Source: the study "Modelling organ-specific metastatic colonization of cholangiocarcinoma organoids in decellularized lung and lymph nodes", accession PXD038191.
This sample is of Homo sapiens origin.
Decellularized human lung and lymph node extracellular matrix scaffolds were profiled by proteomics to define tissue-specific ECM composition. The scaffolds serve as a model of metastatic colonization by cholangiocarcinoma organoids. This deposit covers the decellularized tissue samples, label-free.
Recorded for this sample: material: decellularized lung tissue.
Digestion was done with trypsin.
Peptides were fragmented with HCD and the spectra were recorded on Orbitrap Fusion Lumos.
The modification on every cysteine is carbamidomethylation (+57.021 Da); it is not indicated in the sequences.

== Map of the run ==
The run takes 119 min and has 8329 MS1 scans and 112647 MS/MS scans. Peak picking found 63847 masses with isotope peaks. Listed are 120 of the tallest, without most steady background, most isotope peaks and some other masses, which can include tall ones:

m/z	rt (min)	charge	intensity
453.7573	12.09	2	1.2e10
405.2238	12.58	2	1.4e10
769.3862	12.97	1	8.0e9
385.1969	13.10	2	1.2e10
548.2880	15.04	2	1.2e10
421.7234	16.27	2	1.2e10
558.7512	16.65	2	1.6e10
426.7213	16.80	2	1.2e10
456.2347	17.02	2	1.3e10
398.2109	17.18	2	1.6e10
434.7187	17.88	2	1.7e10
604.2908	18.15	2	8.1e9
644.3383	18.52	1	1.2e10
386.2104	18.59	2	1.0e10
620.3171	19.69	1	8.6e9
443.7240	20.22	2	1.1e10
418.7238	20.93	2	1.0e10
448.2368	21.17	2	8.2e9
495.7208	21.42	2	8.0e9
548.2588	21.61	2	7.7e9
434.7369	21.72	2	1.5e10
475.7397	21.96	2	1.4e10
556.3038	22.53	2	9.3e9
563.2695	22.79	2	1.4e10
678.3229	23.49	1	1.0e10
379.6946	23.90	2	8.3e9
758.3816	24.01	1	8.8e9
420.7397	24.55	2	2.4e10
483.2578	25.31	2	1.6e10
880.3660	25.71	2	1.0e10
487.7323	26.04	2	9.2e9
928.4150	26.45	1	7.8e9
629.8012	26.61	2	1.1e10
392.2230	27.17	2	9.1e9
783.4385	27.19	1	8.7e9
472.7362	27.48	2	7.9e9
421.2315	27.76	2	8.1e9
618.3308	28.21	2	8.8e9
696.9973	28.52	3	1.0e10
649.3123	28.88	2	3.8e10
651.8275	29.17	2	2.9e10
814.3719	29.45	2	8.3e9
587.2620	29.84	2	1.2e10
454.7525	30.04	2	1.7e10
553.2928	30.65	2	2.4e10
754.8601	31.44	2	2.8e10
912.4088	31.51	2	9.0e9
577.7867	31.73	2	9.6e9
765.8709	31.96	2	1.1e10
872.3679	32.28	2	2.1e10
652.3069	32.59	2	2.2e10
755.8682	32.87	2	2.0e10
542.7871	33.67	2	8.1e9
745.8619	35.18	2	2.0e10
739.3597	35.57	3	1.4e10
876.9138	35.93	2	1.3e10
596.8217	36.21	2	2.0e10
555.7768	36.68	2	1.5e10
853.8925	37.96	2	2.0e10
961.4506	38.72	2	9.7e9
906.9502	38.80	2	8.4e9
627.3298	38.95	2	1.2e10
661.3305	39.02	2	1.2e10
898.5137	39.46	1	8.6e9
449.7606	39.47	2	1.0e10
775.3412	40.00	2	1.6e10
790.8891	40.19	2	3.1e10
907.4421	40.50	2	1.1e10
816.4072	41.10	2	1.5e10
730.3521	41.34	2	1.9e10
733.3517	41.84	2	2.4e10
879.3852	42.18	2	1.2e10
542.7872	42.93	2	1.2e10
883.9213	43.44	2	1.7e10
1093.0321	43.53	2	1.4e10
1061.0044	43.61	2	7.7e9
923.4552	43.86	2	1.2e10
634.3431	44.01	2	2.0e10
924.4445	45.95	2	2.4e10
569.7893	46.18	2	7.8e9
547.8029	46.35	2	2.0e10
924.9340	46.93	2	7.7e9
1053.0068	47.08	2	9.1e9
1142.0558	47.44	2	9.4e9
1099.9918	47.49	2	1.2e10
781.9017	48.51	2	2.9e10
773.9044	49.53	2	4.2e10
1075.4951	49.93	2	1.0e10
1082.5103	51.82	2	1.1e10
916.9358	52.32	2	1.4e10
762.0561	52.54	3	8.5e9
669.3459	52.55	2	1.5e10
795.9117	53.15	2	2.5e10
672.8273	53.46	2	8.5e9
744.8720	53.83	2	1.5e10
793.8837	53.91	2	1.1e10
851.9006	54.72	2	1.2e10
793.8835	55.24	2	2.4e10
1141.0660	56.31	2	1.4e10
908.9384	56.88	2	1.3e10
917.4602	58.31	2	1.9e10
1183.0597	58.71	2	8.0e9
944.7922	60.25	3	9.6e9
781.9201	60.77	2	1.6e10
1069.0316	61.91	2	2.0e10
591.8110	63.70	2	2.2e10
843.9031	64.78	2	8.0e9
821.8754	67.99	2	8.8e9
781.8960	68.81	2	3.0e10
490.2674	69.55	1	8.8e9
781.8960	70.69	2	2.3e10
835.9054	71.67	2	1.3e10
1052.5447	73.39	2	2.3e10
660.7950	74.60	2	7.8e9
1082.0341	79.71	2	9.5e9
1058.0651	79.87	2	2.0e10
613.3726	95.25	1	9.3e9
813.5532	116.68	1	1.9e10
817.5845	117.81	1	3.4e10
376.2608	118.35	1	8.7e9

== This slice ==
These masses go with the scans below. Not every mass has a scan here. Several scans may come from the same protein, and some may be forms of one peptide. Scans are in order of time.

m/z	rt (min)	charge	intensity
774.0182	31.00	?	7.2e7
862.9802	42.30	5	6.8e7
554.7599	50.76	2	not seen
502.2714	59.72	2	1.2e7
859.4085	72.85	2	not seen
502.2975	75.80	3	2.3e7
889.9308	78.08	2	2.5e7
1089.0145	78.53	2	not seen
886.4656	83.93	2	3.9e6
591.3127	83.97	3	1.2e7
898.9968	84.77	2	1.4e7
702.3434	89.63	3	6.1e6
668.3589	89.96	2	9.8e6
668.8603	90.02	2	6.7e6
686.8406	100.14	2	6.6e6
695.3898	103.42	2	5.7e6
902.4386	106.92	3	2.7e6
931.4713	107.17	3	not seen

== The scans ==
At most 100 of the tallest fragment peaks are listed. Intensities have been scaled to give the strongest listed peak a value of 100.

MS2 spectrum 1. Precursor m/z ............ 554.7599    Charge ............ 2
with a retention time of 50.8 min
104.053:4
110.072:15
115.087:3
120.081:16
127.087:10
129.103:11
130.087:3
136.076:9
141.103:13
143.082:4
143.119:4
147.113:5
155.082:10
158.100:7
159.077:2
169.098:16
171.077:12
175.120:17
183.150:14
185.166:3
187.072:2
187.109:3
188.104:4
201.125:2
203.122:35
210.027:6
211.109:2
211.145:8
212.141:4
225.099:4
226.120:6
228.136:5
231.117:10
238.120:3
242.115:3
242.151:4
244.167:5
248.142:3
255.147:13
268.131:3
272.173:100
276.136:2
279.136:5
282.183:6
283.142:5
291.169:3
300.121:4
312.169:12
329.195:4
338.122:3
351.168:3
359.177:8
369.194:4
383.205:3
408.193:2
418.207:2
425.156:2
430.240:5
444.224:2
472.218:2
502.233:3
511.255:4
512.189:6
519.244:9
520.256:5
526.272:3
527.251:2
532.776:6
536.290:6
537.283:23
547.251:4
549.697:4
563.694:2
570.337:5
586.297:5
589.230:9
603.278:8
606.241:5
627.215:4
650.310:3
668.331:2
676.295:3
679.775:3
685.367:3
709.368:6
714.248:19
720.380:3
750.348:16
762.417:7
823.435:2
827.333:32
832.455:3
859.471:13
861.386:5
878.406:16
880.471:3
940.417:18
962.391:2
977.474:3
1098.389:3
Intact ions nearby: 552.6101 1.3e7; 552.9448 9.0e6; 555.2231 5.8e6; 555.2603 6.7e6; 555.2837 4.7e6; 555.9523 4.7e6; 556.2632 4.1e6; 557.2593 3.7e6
Peak labels:
175.120 → y1 +R
272.173 → y2 +P
502.233 → y4 +DD
603.278 → y5 +T
750.348 → y6 +F
878.406 → y7 +Q
977.474 → y8 +V
231.117 → b2 +MV
359.177 → b3 +Q
255.147 → y2-NH3
369.194 → y3-H2O
861.386 → y7-NH3
203.122 → a2
104.053 → immonium M
120.081 → immonium F
Sequence: MVQFTDDPR
Est. probability: 0.99
Source protein: Collagen alpha-1(XIV) chain (COL14A1, Q05707)

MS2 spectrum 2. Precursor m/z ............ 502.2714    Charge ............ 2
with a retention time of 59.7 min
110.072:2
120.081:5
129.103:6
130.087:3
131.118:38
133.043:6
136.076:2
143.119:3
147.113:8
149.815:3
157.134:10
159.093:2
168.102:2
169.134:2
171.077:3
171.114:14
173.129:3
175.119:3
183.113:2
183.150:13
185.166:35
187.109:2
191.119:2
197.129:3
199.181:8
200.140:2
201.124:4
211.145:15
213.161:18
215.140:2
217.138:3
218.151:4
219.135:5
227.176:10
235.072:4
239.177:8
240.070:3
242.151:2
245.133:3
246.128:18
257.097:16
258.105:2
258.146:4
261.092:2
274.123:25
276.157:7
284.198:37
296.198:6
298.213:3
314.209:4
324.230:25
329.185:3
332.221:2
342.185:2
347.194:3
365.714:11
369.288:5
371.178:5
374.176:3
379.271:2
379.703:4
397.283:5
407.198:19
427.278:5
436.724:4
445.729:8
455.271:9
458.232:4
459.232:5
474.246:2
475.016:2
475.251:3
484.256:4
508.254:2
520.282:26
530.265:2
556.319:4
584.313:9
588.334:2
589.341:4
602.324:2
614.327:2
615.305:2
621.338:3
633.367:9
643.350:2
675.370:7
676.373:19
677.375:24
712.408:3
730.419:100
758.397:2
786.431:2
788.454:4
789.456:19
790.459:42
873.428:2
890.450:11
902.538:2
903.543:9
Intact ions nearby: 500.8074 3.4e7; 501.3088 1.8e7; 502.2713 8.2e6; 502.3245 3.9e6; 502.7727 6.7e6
Peak labels:
147.113 → y1 +K
276.157 → y2 +E
407.198 → y3 +M
520.282 → y4 +L
633.367 → y5 +I
730.419 → y6 +P
365.714 → y6++
890.450 → y7 +C
445.729 → y7++
274.123 → b2 +IC
371.178 → b3 +P
484.256 → b4 +I
129.103 → y1-H2O
130.087 → y1-NH3
258.146 → y2-H2O
712.408 → y6-H2O
873.428 → y7-NH3
436.724 → y7-H2O++
246.128 → a2
324.230 → internal PIL
374.176 → internal LME
455.271 → internal PILM
584.313 → internal PILME
133.043 → immonium C(cam)
Sequence: ICPILMEK
Est. probability: 0.99
Source protein: Deoxyribonuclease gamma (DNASE1L3, Q13609)

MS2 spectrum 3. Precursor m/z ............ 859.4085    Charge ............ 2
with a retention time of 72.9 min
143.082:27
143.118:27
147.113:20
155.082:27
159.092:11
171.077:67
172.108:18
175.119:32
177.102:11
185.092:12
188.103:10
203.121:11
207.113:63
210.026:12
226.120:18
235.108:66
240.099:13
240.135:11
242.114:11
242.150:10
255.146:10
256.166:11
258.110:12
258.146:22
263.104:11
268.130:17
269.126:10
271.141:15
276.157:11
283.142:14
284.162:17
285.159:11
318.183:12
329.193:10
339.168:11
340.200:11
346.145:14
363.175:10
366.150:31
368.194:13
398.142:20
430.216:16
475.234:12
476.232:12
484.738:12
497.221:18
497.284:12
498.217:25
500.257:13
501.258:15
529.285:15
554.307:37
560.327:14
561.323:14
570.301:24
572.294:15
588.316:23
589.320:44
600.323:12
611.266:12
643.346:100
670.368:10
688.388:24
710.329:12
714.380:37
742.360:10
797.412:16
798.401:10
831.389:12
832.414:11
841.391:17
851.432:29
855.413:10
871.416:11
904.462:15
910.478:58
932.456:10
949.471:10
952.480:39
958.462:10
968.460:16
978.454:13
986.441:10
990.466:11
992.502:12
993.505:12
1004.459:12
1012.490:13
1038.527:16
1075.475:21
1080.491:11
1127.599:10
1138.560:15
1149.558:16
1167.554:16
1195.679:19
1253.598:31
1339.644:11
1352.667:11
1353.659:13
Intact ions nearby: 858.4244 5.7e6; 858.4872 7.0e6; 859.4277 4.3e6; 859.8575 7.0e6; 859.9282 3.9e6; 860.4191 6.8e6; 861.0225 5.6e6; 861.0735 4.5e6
Peak labels:
147.113 → y1 +K
276.157 → y2 +E
643.346 → y6
714.380 → y7 +A
851.432 → y8 +H
952.480 → y9 +T
1138.560 → y10 +W
1253.598 → y11 +N(+0.98)
1352.667 → y12 +V
742.360 → y13++ +M
235.108 → b2 +SF
366.150 → b3 +M
1075.475 → b9
258.146 → y2-H2O
207.113 → a2
226.120 → internal APG
269.126 → internal PGN
271.141 → internal GNV
346.145 → internal MVN(+0.98)
368.194 → internal PGNV
159.092 → immonium W
1353.659 → y12 13C
Sequence: SFMVN(+0.98)WTHAPGNVEK
Est. probability: 0.99
Source protein: Collagen alpha-1(XIV) chain (COL14A1, Q05707)

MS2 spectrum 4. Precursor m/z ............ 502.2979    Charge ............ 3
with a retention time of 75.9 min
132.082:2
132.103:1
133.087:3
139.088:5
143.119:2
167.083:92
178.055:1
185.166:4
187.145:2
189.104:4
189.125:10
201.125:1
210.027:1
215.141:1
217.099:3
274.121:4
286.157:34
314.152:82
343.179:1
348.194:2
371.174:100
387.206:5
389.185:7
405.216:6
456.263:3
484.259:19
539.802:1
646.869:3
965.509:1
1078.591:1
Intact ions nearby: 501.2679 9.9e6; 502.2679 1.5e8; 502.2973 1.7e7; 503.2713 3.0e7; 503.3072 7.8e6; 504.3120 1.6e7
Peak labels:
965.509 → y8
1078.591 → y9 +L
539.802 → y9++
646.869 → y11++ +TL
185.166 → a2
Sequence: LVTLLVDRDGLYK
Est. probability: 0.90
Source protein: UPF0450 protein C17orf58 (C17orf58, Q2M2W7)

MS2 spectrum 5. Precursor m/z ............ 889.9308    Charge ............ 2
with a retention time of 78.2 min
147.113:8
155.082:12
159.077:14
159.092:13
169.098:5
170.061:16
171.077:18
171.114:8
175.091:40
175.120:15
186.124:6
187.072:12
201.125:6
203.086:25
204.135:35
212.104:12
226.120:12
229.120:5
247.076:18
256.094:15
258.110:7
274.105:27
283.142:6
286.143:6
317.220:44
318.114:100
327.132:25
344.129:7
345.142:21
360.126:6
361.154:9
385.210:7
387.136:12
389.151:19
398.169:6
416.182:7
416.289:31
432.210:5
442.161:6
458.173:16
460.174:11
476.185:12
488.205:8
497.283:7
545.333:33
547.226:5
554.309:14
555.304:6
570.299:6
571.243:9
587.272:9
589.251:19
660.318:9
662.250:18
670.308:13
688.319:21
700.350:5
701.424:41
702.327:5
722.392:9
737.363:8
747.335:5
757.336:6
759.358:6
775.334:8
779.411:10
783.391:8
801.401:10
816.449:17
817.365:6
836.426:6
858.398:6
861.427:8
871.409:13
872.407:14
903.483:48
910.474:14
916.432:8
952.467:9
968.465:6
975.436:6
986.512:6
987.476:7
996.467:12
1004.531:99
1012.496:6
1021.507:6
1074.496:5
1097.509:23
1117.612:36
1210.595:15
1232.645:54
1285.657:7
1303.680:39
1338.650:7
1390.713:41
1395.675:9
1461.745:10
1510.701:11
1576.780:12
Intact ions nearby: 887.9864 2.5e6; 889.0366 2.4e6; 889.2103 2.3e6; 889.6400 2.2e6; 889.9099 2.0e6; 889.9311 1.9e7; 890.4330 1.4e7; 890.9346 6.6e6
Peak labels:
147.113 → y1 +K
204.135 → y2 +G
317.220 → y3 +L
416.289 → y4 +V
545.333 → y5 +E
701.424 → y7 +GV
816.449 → y8 +D
903.483 → y9 +S
1004.531 → y10 +T
1117.612 → y11 +I
1232.645 → y12 +N(+0.98)
1303.680 → y13 +A
1390.713 → y14 +S
1461.745 → y15 +A
1576.780 → y16 +N(+0.98)
203.086 → b2 +AM
318.114 → b3 +N(+0.98)
389.151 → b4 +A
476.185 → b5 +S
547.226 → b6 +A
662.250 → b7 +N(+0.98)
775.334 → b8 +I
186.124 → y2-H2O
458.173 → b5-H2O
175.091 → a2
361.154 → a4
747.335 → a8
159.077 → internal AS
171.114 → internal LG
187.072 → internal N(+0.98)A
201.125 → internal N(+0.98)I-CO
229.120 → internal N(+0.98)I
247.076 → internal MN(+0.98)
256.094 → internal N(+0.98)AS-H2O
274.105 → internal N(+0.98)AS
286.143 → internal GVE
345.142 → internal N(+0.98)ASA
385.210 → internal GVEV
Sequence: AMN(+0.98)ASAN(+0.98)ITSDGVEVLGK
Est. probability: 0.99
Source protein: Collagen alpha-1(XIV) chain (COL14A1, Q05707)

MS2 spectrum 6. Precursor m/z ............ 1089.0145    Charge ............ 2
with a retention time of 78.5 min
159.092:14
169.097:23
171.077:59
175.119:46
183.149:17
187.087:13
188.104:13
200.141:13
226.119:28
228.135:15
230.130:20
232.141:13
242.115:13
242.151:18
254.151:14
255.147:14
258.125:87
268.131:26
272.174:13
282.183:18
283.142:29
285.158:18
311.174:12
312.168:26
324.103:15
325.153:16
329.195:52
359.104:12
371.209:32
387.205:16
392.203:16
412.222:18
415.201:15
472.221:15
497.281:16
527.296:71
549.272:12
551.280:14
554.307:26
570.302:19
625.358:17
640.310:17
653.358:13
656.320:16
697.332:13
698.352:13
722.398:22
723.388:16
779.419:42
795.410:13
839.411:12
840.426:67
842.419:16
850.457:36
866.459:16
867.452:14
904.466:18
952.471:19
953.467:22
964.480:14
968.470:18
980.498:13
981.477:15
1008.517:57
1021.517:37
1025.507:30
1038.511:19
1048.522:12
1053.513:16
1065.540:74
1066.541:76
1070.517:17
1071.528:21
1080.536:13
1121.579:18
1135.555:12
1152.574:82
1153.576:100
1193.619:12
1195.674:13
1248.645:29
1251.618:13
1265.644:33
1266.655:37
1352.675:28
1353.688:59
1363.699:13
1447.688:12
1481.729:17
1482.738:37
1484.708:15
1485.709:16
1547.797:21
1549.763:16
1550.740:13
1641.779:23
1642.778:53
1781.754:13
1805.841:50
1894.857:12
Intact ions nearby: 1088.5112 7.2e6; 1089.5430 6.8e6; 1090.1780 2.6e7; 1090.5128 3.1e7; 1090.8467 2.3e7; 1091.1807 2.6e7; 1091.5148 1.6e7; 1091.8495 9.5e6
Peak labels:
175.119 → y1 +R
232.141 → y2 +G
329.195 → y3 +P
527.296 → y5 +PT
840.426 → y8 +PSE
1008.517 → y10 +PA
1065.540 → y11 +G
1152.574 → y12 +S
1265.644 → y13 +L
1352.675 → y14 +S
1481.729 → y15 +E
258.125 → b2 +AW
371.209 → b3 +I
312.168 → y3-NH3
1048.522 → y11-NH3
1135.555 → y12-NH3
230.130 → a2
226.119 → internal GPA
242.115 → internal SGP
159.092 → immonium W
1066.541 → y11 13C
1153.576 → y12 13C
1266.655 → y13 13C
1353.688 → y14 13C
1482.738 → y15 13C
Sequence: AWIYCESLSGPAPSEPTPGR with an M+2 precursor
Est. probability: 0.99
Source protein: Tumor protein p53-inducible protein 13 (TP53I13, Q8NBR0)

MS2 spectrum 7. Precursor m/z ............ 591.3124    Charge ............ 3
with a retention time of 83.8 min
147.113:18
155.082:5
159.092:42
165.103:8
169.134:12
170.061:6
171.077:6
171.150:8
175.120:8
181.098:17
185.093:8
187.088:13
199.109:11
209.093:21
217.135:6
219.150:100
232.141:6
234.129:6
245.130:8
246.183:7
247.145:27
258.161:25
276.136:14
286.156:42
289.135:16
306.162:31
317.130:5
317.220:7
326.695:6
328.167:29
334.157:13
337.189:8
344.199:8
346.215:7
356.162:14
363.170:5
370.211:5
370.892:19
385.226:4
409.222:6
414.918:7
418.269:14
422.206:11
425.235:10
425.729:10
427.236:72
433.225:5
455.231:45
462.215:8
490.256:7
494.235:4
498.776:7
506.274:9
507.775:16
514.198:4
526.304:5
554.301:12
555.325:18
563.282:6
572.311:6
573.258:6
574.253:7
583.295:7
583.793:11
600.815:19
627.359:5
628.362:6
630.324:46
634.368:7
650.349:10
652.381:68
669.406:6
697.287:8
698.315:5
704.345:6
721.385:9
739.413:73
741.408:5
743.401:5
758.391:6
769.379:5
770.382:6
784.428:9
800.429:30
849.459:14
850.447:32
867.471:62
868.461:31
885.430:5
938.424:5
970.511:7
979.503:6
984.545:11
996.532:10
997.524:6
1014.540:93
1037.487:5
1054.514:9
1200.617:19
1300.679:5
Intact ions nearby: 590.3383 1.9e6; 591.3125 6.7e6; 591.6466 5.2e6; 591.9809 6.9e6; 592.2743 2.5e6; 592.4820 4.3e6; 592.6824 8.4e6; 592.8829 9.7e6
Peak labels:
147.113 → y1 +K
246.183 → y2 +V
317.220 → y3 +A
418.269 → y4 +T
555.325 → y5 +H
652.381 → y6 +P
326.695 → y6++
739.413 → y7 +S
370.211 → y7++
867.471 → y8 +Q
1014.540 → y9 +F
507.775 → y9++
1200.617 → y10 +W
600.815 → y10++
650.349 → y11++ +V
572.311 → b5
758.391 → b6 +W
634.368 → y6-H2O
849.459 → y8-H2O
850.447 → y8-NH3
425.235 → y8-H2O++
425.729 → y8-NH3++
996.532 → y9-H2O
997.524 → y9-NH3
209.093 → b2-H2O
356.162 → b3-H2O
455.231 → b4-H2O
554.301 → b5-H2O
199.109 → a2
185.093 → internal SP
217.135 → internal PF-CO
219.150 → internal FV-CO
245.130 → internal PF
247.145 → internal FV
258.161 → internal VW-CO
276.136 → internal FQ
286.156 → internal VW
306.162 → internal WF-CO
334.157 → internal WF
344.199 → internal PFV
346.215 → internal FVV
363.170 → internal FQS
385.226 → internal VVW
409.222 → internal HTAV
433.225 → internal VWF
462.215 → internal WFQ
506.274 → internal PHTAV
159.092 → immonium W
Sequence: EPFVVWFQSPHTAVK
Est. probability: 0.99
Source protein: Deoxyribonuclease gamma (DNASE1L3, Q13609)

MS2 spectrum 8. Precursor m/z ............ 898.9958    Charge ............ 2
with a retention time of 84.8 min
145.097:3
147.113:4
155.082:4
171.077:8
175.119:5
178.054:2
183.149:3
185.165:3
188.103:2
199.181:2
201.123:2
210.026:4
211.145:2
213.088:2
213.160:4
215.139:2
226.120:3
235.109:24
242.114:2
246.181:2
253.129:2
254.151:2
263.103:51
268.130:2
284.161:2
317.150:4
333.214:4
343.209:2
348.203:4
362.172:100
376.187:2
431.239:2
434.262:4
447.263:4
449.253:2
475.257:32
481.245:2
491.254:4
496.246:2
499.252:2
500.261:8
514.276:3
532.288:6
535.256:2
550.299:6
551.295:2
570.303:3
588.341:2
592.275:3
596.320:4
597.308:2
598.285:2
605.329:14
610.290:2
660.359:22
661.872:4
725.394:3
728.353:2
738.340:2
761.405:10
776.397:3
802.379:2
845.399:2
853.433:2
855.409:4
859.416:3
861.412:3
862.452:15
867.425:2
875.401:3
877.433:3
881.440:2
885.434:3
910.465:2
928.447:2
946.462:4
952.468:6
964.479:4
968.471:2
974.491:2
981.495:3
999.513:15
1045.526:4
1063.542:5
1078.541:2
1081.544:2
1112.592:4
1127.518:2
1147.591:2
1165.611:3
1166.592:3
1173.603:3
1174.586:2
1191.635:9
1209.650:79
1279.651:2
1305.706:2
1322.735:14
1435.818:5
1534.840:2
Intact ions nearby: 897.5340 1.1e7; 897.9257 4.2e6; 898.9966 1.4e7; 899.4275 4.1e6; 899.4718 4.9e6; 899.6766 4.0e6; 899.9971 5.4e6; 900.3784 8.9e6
Peak labels:
147.113 → y1 +K
246.181 → y2 +V
333.214 → y3 +S
434.262 → y4 +T
660.359 → y6 +PE
761.405 → y7 +T
862.452 → y8 +T
999.513 → y9 +H
500.261 → y9++
1112.592 → y10 +L
1209.650 → y11 +P
605.329 → y11++
1322.735 → y12 +I
661.872 → y12++
1435.818 → y13 +I
263.103 → b2 +DF
362.172 → b3 +V
475.257 → b4 +I
588.341 → b5 +I
981.495 → y9-H2O
491.254 → y9-H2O++
1191.635 → y11-H2O
596.320 → y11-H2O++
1305.706 → y12-NH3
235.109 → a2
447.263 → a4
183.149 → internal IP-CO
185.165 → internal VI-CO
211.145 → internal IP
213.160 → internal VI
348.203 → internal PLH
449.253 → internal PLHT
550.299 → internal PLHTT
Sequence: DFVIIPLHTTPETSVK
Est. probability: 0.99
Source protein: Deoxyribonuclease gamma (DNASE1L3, Q13609)

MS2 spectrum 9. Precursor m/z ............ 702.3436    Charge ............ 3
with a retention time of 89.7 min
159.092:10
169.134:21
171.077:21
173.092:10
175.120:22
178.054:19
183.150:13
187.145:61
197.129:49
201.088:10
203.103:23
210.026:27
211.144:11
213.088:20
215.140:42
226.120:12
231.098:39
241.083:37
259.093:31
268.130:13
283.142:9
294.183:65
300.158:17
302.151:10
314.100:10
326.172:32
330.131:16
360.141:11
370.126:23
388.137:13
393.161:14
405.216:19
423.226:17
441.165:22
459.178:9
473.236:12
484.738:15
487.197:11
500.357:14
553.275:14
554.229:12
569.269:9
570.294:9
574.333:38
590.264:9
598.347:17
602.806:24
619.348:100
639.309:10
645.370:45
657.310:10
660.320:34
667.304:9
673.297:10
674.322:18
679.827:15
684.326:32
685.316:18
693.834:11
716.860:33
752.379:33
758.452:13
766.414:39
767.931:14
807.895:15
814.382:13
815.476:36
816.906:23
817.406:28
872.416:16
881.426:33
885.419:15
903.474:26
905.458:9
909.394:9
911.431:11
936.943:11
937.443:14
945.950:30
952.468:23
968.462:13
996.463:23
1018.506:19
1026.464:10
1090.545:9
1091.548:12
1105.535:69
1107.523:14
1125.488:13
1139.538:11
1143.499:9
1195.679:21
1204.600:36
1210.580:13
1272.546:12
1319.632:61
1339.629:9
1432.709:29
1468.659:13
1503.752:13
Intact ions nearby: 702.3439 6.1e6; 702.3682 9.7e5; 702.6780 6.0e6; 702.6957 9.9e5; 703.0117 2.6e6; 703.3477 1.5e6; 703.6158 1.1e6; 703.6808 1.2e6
Peak labels:
294.183 → y2 +FK
423.226 → y3 +E
619.348 → y5 +PV
766.414 → y6 +F
903.474 → y7 +H
1018.506 → y8 +D
1105.535 → y9 +S
553.275 → y9++
1204.600 → y10 +V
602.806 → y10++
1319.632 → y11 +D
660.320 → y11++
1432.709 → y12 +L
716.860 → y12++
1503.752 → y13 +A
752.379 → y13++
816.906 → y14++ +E
881.426 → y15++ +E
945.950 → y16++ +E
996.463 → y17++ +T
215.140 → b2 +LT
405.216 → y3-H2O
807.895 → y14-H2O++
872.416 → y15-H2O++
936.943 → y16-H2O++
937.443 → y16-NH3++
197.129 → b2-H2O
326.172 → b3-H2O
1468.659 → b13-H2O
187.145 → a2
173.092 → internal EA-CO
201.088 → internal EA
203.103 → internal TE-CO
213.088 → internal TE-H2O
231.098 → internal TE
241.083 → internal EE-H2O
259.093 → internal EE
300.158 → internal ALD
330.131 → internal EEA
360.141 → internal TEE
370.126 → internal EEE-H2O
388.137 → internal EEE
487.197 → internal SDHF
817.406 → y14++ 13C
Sequence: LTEEEALDVSDHFPVEFK
Est. probability: 0.99
Source protein: Deoxyribonuclease gamma (DNASE1L3, Q13609)

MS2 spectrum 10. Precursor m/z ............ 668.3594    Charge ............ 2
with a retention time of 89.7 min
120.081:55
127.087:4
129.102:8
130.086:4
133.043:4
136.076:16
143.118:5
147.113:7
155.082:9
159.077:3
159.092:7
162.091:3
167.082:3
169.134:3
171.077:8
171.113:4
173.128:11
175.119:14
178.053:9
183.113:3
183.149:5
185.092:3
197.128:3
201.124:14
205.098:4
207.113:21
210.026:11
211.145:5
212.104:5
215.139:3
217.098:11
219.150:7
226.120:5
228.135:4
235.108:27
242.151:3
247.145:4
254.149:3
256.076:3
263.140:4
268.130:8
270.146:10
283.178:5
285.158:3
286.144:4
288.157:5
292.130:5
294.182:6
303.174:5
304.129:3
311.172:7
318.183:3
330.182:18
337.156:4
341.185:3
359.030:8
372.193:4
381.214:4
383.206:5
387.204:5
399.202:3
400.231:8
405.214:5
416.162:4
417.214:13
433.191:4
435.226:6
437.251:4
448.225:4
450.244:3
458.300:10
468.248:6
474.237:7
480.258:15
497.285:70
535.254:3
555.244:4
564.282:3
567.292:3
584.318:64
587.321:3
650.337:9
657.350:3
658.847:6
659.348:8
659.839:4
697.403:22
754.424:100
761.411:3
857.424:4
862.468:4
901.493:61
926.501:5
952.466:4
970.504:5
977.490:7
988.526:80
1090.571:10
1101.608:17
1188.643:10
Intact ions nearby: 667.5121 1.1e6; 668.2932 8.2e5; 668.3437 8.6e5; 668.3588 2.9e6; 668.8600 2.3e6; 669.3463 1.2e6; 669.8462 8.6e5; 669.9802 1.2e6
Peak labels:
175.119 → y1 +R
400.231 → y3 +PQ
497.285 → y4 +P
584.318 → y5 +S
697.403 → y6 +L
754.424 → y7 +G
901.493 → y8 +F
988.526 → y9 +S
1101.608 → y10 +L
1188.643 → y11 +S
235.108 → b2 +FS
435.226 → b4 +LS
383.206 → y3-NH3
480.258 → y4-NH3
567.292 → y5-NH3
217.098 → b2-H2O
330.182 → b3-H2O
417.214 → b4-H2O
564.282 → b5-H2O
207.113 → a2
659.348 → precursor-H2O++
143.118 → internal GL-CO
167.082 → internal SP-H2O
171.113 → internal GL
173.128 → internal SL-CO
183.113 → internal SL-H2O
185.092 → internal SP
201.124 → internal SL
205.098 → internal FG
226.120 → internal PQ
270.146 → internal SLS-H2O
288.157 → internal SLS
292.130 → internal SFG
318.183 → internal FGL
405.214 → internal LSFG
120.081 → immonium F
Sequence: FSLSFGLSPPQR
Est. probability: 0.99
Source protein: UPF0450 protein C17orf58 (C17orf58, Q2M2W7)

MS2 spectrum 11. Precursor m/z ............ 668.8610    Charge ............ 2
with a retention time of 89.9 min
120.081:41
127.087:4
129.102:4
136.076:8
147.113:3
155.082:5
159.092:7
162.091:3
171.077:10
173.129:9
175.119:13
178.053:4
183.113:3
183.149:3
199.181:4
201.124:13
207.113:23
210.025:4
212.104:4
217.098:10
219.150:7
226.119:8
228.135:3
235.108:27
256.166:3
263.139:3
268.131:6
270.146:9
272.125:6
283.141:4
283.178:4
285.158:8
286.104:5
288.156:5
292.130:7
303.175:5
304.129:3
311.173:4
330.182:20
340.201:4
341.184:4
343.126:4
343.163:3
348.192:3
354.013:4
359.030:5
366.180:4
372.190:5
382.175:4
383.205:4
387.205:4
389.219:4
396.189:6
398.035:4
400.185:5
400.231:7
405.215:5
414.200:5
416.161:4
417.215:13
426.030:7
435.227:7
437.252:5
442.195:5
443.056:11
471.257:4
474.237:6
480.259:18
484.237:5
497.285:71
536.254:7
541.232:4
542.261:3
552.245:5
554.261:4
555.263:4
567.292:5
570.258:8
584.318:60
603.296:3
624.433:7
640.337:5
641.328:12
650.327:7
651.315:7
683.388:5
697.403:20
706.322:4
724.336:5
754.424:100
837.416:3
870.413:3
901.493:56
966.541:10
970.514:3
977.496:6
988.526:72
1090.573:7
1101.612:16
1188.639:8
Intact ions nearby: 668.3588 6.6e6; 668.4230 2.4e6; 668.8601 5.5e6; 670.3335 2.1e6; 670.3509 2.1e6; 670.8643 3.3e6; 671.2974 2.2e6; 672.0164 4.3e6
Peak labels:
175.119 → y1 +R
303.175 → y2 +Q
400.231 → y3 +P
497.285 → y4 +P
584.318 → y5 +S
697.403 → y6 +L
754.424 → y7 +G
901.493 → y8 +F
988.526 → y9 +S
1101.612 → y10 +L
1188.639 → y11 +S
235.108 → b2 +FS
348.192 → b3 +L
435.227 → b4 +S
383.205 → y3-NH3
480.259 → y4-NH3
567.292 → y5-NH3
340.201 → y6-H2O++
970.514 → y9-H2O
217.098 → b2-H2O
330.182 → b3-H2O
417.215 → b4-H2O
207.113 → a2
173.129 → internal SL-CO
183.113 → internal SL-H2O
201.124 → internal SL
226.119 → internal PQ
270.146 → internal SLS-H2O
288.156 → internal SLS
292.130 → internal SFG
405.215 → internal LSFG
120.081 → immonium F
Sequence: FSLSFGLSPPQR with an M+1 precursor
Est. probability: 0.99
Source protein: UPF0450 protein C17orf58 (C17orf58, Q2M2W7)

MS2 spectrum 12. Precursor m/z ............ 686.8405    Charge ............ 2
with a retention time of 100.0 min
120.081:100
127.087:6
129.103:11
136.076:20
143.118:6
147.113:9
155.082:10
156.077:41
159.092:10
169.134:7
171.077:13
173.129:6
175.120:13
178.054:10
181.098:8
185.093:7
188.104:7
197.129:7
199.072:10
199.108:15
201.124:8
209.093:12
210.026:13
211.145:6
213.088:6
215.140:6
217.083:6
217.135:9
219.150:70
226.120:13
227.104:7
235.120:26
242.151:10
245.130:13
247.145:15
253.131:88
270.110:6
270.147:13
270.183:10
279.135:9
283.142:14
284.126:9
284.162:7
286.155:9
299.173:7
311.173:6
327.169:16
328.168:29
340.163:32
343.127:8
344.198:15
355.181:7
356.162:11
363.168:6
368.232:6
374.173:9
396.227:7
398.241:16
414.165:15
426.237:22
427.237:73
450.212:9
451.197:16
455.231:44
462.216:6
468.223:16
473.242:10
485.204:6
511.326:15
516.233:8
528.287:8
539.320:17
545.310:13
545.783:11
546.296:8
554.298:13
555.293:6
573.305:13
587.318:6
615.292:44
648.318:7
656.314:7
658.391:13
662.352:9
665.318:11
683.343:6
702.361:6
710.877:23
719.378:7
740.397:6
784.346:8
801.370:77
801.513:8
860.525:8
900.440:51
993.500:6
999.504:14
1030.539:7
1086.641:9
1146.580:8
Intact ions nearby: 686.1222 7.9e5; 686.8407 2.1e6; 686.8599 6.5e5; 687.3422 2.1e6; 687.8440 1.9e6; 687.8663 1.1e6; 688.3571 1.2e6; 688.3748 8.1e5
Compared with scan 7, the neutral mass is about 399.25 Da lighter. Shifted by that mass: that scan's y5 to 156.077 (y1 here), y6 to 253.131 (y2 here), y7 to 340.163 (y3 here), y8 to 468.223 (y4 here), y9 to 615.292 (y5 here).
Peak labels:
156.077 → y1 +H
253.131 → y2 +P
340.163 → y3 +S
468.223 → y4 +Q
615.292 → y5 +F
801.370 → y6 +W
900.440 → y7 +V
999.504 → y8 +V
1146.580 → y9 +F
227.104 → b2 +EP
374.173 → b3 +F
473.242 → b4 +V
235.120 → y2-H2O
450.212 → y4-H2O
451.197 → y4-NH3
784.346 → y6-NH3
209.093 → b2-H2O
356.162 → b3-H2O
455.231 → b4-H2O
554.298 → b5-H2O
199.108 → a2
185.093 → internal SP
217.135 → internal PF-CO
219.150 → internal FV-CO
245.130 → internal PF
247.145 → internal FV
286.155 → internal VW
344.198 → internal PFV
363.168 → internal FQS
462.216 → internal WFQ
120.081 → immonium F
159.092 → immonium W
Sequence: EPFVVWFQSPH
Est. probability: 0.99
Source protein: Deoxyribonuclease gamma (DNASE1L3, Q13609)

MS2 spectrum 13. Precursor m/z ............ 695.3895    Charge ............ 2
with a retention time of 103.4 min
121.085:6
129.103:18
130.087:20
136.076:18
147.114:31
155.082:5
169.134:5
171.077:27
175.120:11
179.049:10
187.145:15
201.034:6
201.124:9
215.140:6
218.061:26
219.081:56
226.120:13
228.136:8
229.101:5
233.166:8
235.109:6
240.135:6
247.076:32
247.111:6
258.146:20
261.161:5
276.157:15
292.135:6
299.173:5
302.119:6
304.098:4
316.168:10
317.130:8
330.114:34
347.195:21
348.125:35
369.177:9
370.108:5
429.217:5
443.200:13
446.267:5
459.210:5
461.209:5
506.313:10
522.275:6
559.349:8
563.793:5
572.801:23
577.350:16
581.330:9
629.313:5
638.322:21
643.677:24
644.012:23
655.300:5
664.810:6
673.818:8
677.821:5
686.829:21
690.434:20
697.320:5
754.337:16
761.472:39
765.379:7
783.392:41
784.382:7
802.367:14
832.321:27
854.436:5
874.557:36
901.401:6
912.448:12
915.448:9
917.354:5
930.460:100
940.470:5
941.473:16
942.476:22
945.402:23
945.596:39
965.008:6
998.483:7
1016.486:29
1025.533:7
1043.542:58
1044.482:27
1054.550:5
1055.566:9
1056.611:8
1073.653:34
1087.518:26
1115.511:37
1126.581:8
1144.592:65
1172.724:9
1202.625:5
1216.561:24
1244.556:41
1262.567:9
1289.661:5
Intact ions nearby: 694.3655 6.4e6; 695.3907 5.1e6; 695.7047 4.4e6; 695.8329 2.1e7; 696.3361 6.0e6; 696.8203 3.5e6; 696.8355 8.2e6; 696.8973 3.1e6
Peak labels:
175.120 → y1 +R
506.313 → y4 +FAL
577.350 → y5 +A
690.434 → y6 +L
761.472 → y7 +A
874.557 → y8 +L
945.596 → y9 +A
1073.653 → y10 +Q
1172.724 → y11 +V
218.061 → b2 +GC
317.130 → b3 +V
629.313 → b6 +QAL
Sequence: GCVQALALAFALR
Est. probability: 0.99
Source protein: Tumor protein p53-inducible protein 13 (TP53I13, Q8NBR0)

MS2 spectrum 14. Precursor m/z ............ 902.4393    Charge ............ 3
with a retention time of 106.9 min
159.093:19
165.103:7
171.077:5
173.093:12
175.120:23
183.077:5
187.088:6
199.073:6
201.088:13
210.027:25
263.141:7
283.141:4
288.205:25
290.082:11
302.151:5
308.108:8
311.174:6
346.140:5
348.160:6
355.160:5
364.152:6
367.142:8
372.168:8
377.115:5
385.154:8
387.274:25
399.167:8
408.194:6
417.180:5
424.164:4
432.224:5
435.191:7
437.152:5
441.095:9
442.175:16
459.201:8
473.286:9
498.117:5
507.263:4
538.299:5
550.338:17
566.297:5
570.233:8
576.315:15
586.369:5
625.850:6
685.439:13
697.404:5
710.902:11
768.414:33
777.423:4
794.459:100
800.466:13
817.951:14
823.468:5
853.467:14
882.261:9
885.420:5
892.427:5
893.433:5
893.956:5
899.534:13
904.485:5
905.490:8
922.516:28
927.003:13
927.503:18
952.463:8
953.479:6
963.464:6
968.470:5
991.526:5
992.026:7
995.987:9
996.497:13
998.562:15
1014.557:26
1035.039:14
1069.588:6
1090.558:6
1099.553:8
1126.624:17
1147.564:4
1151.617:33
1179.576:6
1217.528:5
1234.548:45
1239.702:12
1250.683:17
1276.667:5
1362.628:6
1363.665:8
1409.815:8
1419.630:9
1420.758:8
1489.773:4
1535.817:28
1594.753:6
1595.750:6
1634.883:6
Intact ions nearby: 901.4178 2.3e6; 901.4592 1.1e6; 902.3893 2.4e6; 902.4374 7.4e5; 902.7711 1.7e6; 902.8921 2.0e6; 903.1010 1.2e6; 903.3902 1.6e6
Peak labels:
175.120 → y1 +R
288.205 → y2 +I
473.286 → y5 +GAG
586.369 → y6 +L
685.439 → y7 +V
800.466 → y8 +D
899.534 → y9 +V
1014.557 → y10 +D
1151.617 → y11 +H
576.315 → y11++
1250.683 → y12 +V
625.850 → y12++
710.902 → y14++ +GI
1535.817 → y15 +N(+0.98)
768.414 → y15++
1634.883 → y16 +V
817.951 → y16++
853.467 → y17++ +A
927.003 → y18++ +F
991.526 → y19++ +E
1035.039 → y20++ +S
1099.553 → y21++ +E
1179.576 → y22++ +C
201.088 → b2 +EA
348.160 → b3 +F
1090.558 → y21-H2O++
183.077 → b2-H2O
173.093 → a2
346.140 → internal SEF-H2O
364.152 → internal SEF
377.115 → internal CES
435.191 → internal SEFA
437.152 → internal FCE
927.503 → y18++ 13C
992.026 → y19++ 13C
Sequence: EAFCESEFAVN(+0.98)GIVHDVDVLGAGIR
Est. probability: 0.99
Source protein: UPF0450 protein C17orf58 (C17orf58, Q2M2W7)

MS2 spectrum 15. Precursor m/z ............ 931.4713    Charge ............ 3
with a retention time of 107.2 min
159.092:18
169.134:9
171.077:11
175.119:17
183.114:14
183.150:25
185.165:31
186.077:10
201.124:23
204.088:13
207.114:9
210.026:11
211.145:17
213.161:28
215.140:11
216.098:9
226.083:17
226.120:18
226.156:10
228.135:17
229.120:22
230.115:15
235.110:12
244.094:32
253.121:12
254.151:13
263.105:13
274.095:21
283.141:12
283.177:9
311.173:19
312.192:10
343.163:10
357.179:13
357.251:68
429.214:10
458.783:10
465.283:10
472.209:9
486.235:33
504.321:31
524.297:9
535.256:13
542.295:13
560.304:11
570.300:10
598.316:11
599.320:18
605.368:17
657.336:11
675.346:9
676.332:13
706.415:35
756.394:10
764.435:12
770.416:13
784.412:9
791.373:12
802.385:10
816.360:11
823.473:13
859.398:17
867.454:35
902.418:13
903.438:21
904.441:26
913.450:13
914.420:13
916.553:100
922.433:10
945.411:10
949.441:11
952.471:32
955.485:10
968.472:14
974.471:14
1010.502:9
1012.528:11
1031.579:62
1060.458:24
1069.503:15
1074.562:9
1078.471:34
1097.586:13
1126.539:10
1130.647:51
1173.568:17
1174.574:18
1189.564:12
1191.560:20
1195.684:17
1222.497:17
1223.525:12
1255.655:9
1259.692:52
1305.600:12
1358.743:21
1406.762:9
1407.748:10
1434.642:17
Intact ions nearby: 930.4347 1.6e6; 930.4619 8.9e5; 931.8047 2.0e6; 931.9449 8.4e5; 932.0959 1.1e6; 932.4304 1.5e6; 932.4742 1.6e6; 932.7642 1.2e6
Peak labels:
357.251 → y3 +PLK
504.321 → y4 +F
605.368 → y5 +T
706.415 → y6 +T
916.553 → y8 +PI
458.783 → y8++
1031.579 → y9 +D
1130.647 → y10 +V
1259.692 → y11 +E
213.161 → b2 +IV
676.332 → b6
1078.471 → b10
1191.560 → b11 +I
1305.600 → b12 +N
1434.642 → b13 +E
1060.458 → b10-H2O
185.165 → a2
244.094 → internal ADG
312.192 → internal PIT
343.163 → internal NEV
357.179 → internal EIN
472.209 → internal NEVE
Sequence: IVYN(+0.98)NADGTEINEVEVDPITTFPLK
Est. probability: 0.50
Next best: IVYNN(+0.98)ADGTEINEVEVDPITTFPLK (0.40)
The fragments leave the site open.
Source protein: Collagen alpha-1(XIV) chain (COL14A1, Q05707)

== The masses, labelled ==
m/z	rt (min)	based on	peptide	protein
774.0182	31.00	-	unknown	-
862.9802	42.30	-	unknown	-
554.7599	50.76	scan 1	MVQFTDDPR	COL14A1
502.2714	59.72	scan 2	ICPILMEK	DNASE1L3
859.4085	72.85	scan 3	SFMVN(+0.98)WTHAPGNVEK	COL14A1
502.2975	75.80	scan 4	LVTLLVDRDGLYK	C17orf58
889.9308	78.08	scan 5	AMN(+0.98)ASAN(+0.98)ITSDGVEVLGK	COL14A1
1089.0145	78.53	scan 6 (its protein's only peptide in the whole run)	AWIYCESLSGPAPSEPTPGR with an M+2 precursor	TP53I13 (rests on one peptide)
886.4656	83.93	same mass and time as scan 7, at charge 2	EPFVVWFQSPHTAVK	DNASE1L3
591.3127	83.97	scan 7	EPFVVWFQSPHTAVK	DNASE1L3
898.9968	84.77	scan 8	DFVIIPLHTTPETSVK	DNASE1L3
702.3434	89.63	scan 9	LTEEEALDVSDHFPVEFK	DNASE1L3
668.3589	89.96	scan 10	FSLSFGLSPPQR	C17orf58
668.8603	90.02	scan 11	FSLSFGLSPPQR with an M+1 precursor	C17orf58
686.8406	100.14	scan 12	EPFVVWFQSPH	DNASE1L3
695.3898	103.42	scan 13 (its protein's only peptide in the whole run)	GCVQALALAFALR	TP53I13 (rests on one peptide)
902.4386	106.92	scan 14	EAFCESEFAVN(+0.98)GIVHDVDVLGAGIR	C17orf58
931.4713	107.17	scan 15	IVYN(+0.98)NADGTEINEVEVDPITTFPLK (site uncertain)	COL14A1

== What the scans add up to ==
- Scans 1, 3, 5 and 15: 4 peptides of Collagen alpha-1(XIV) chain (COL14A1, Q05707). These scans cover residues 368-382, 567-591, 1074-1082 and 1382-1399 of its 1796 residues.
- Scans 2, 7, 8, 9 and 12: 5 peptides of Deoxyribonuclease gamma (DNASE1L3, Q13609). These scans cover residues 67-74, 133-163 and 263-280 of its 305 residues.
- Scans 4, 10, 11 and 14: 3 peptides of UPF0450 protein C17orf58 (C17orf58, Q2M2W7). These scans cover residues 173-184 and 205-242 of its 339 residues.
- Scans 6 and 13: 2 peptides of Tumor protein p53-inducible protein 13 (TP53I13, Q8NBR0). These scans cover residues 142-161 and 168-180 of its 393 residues.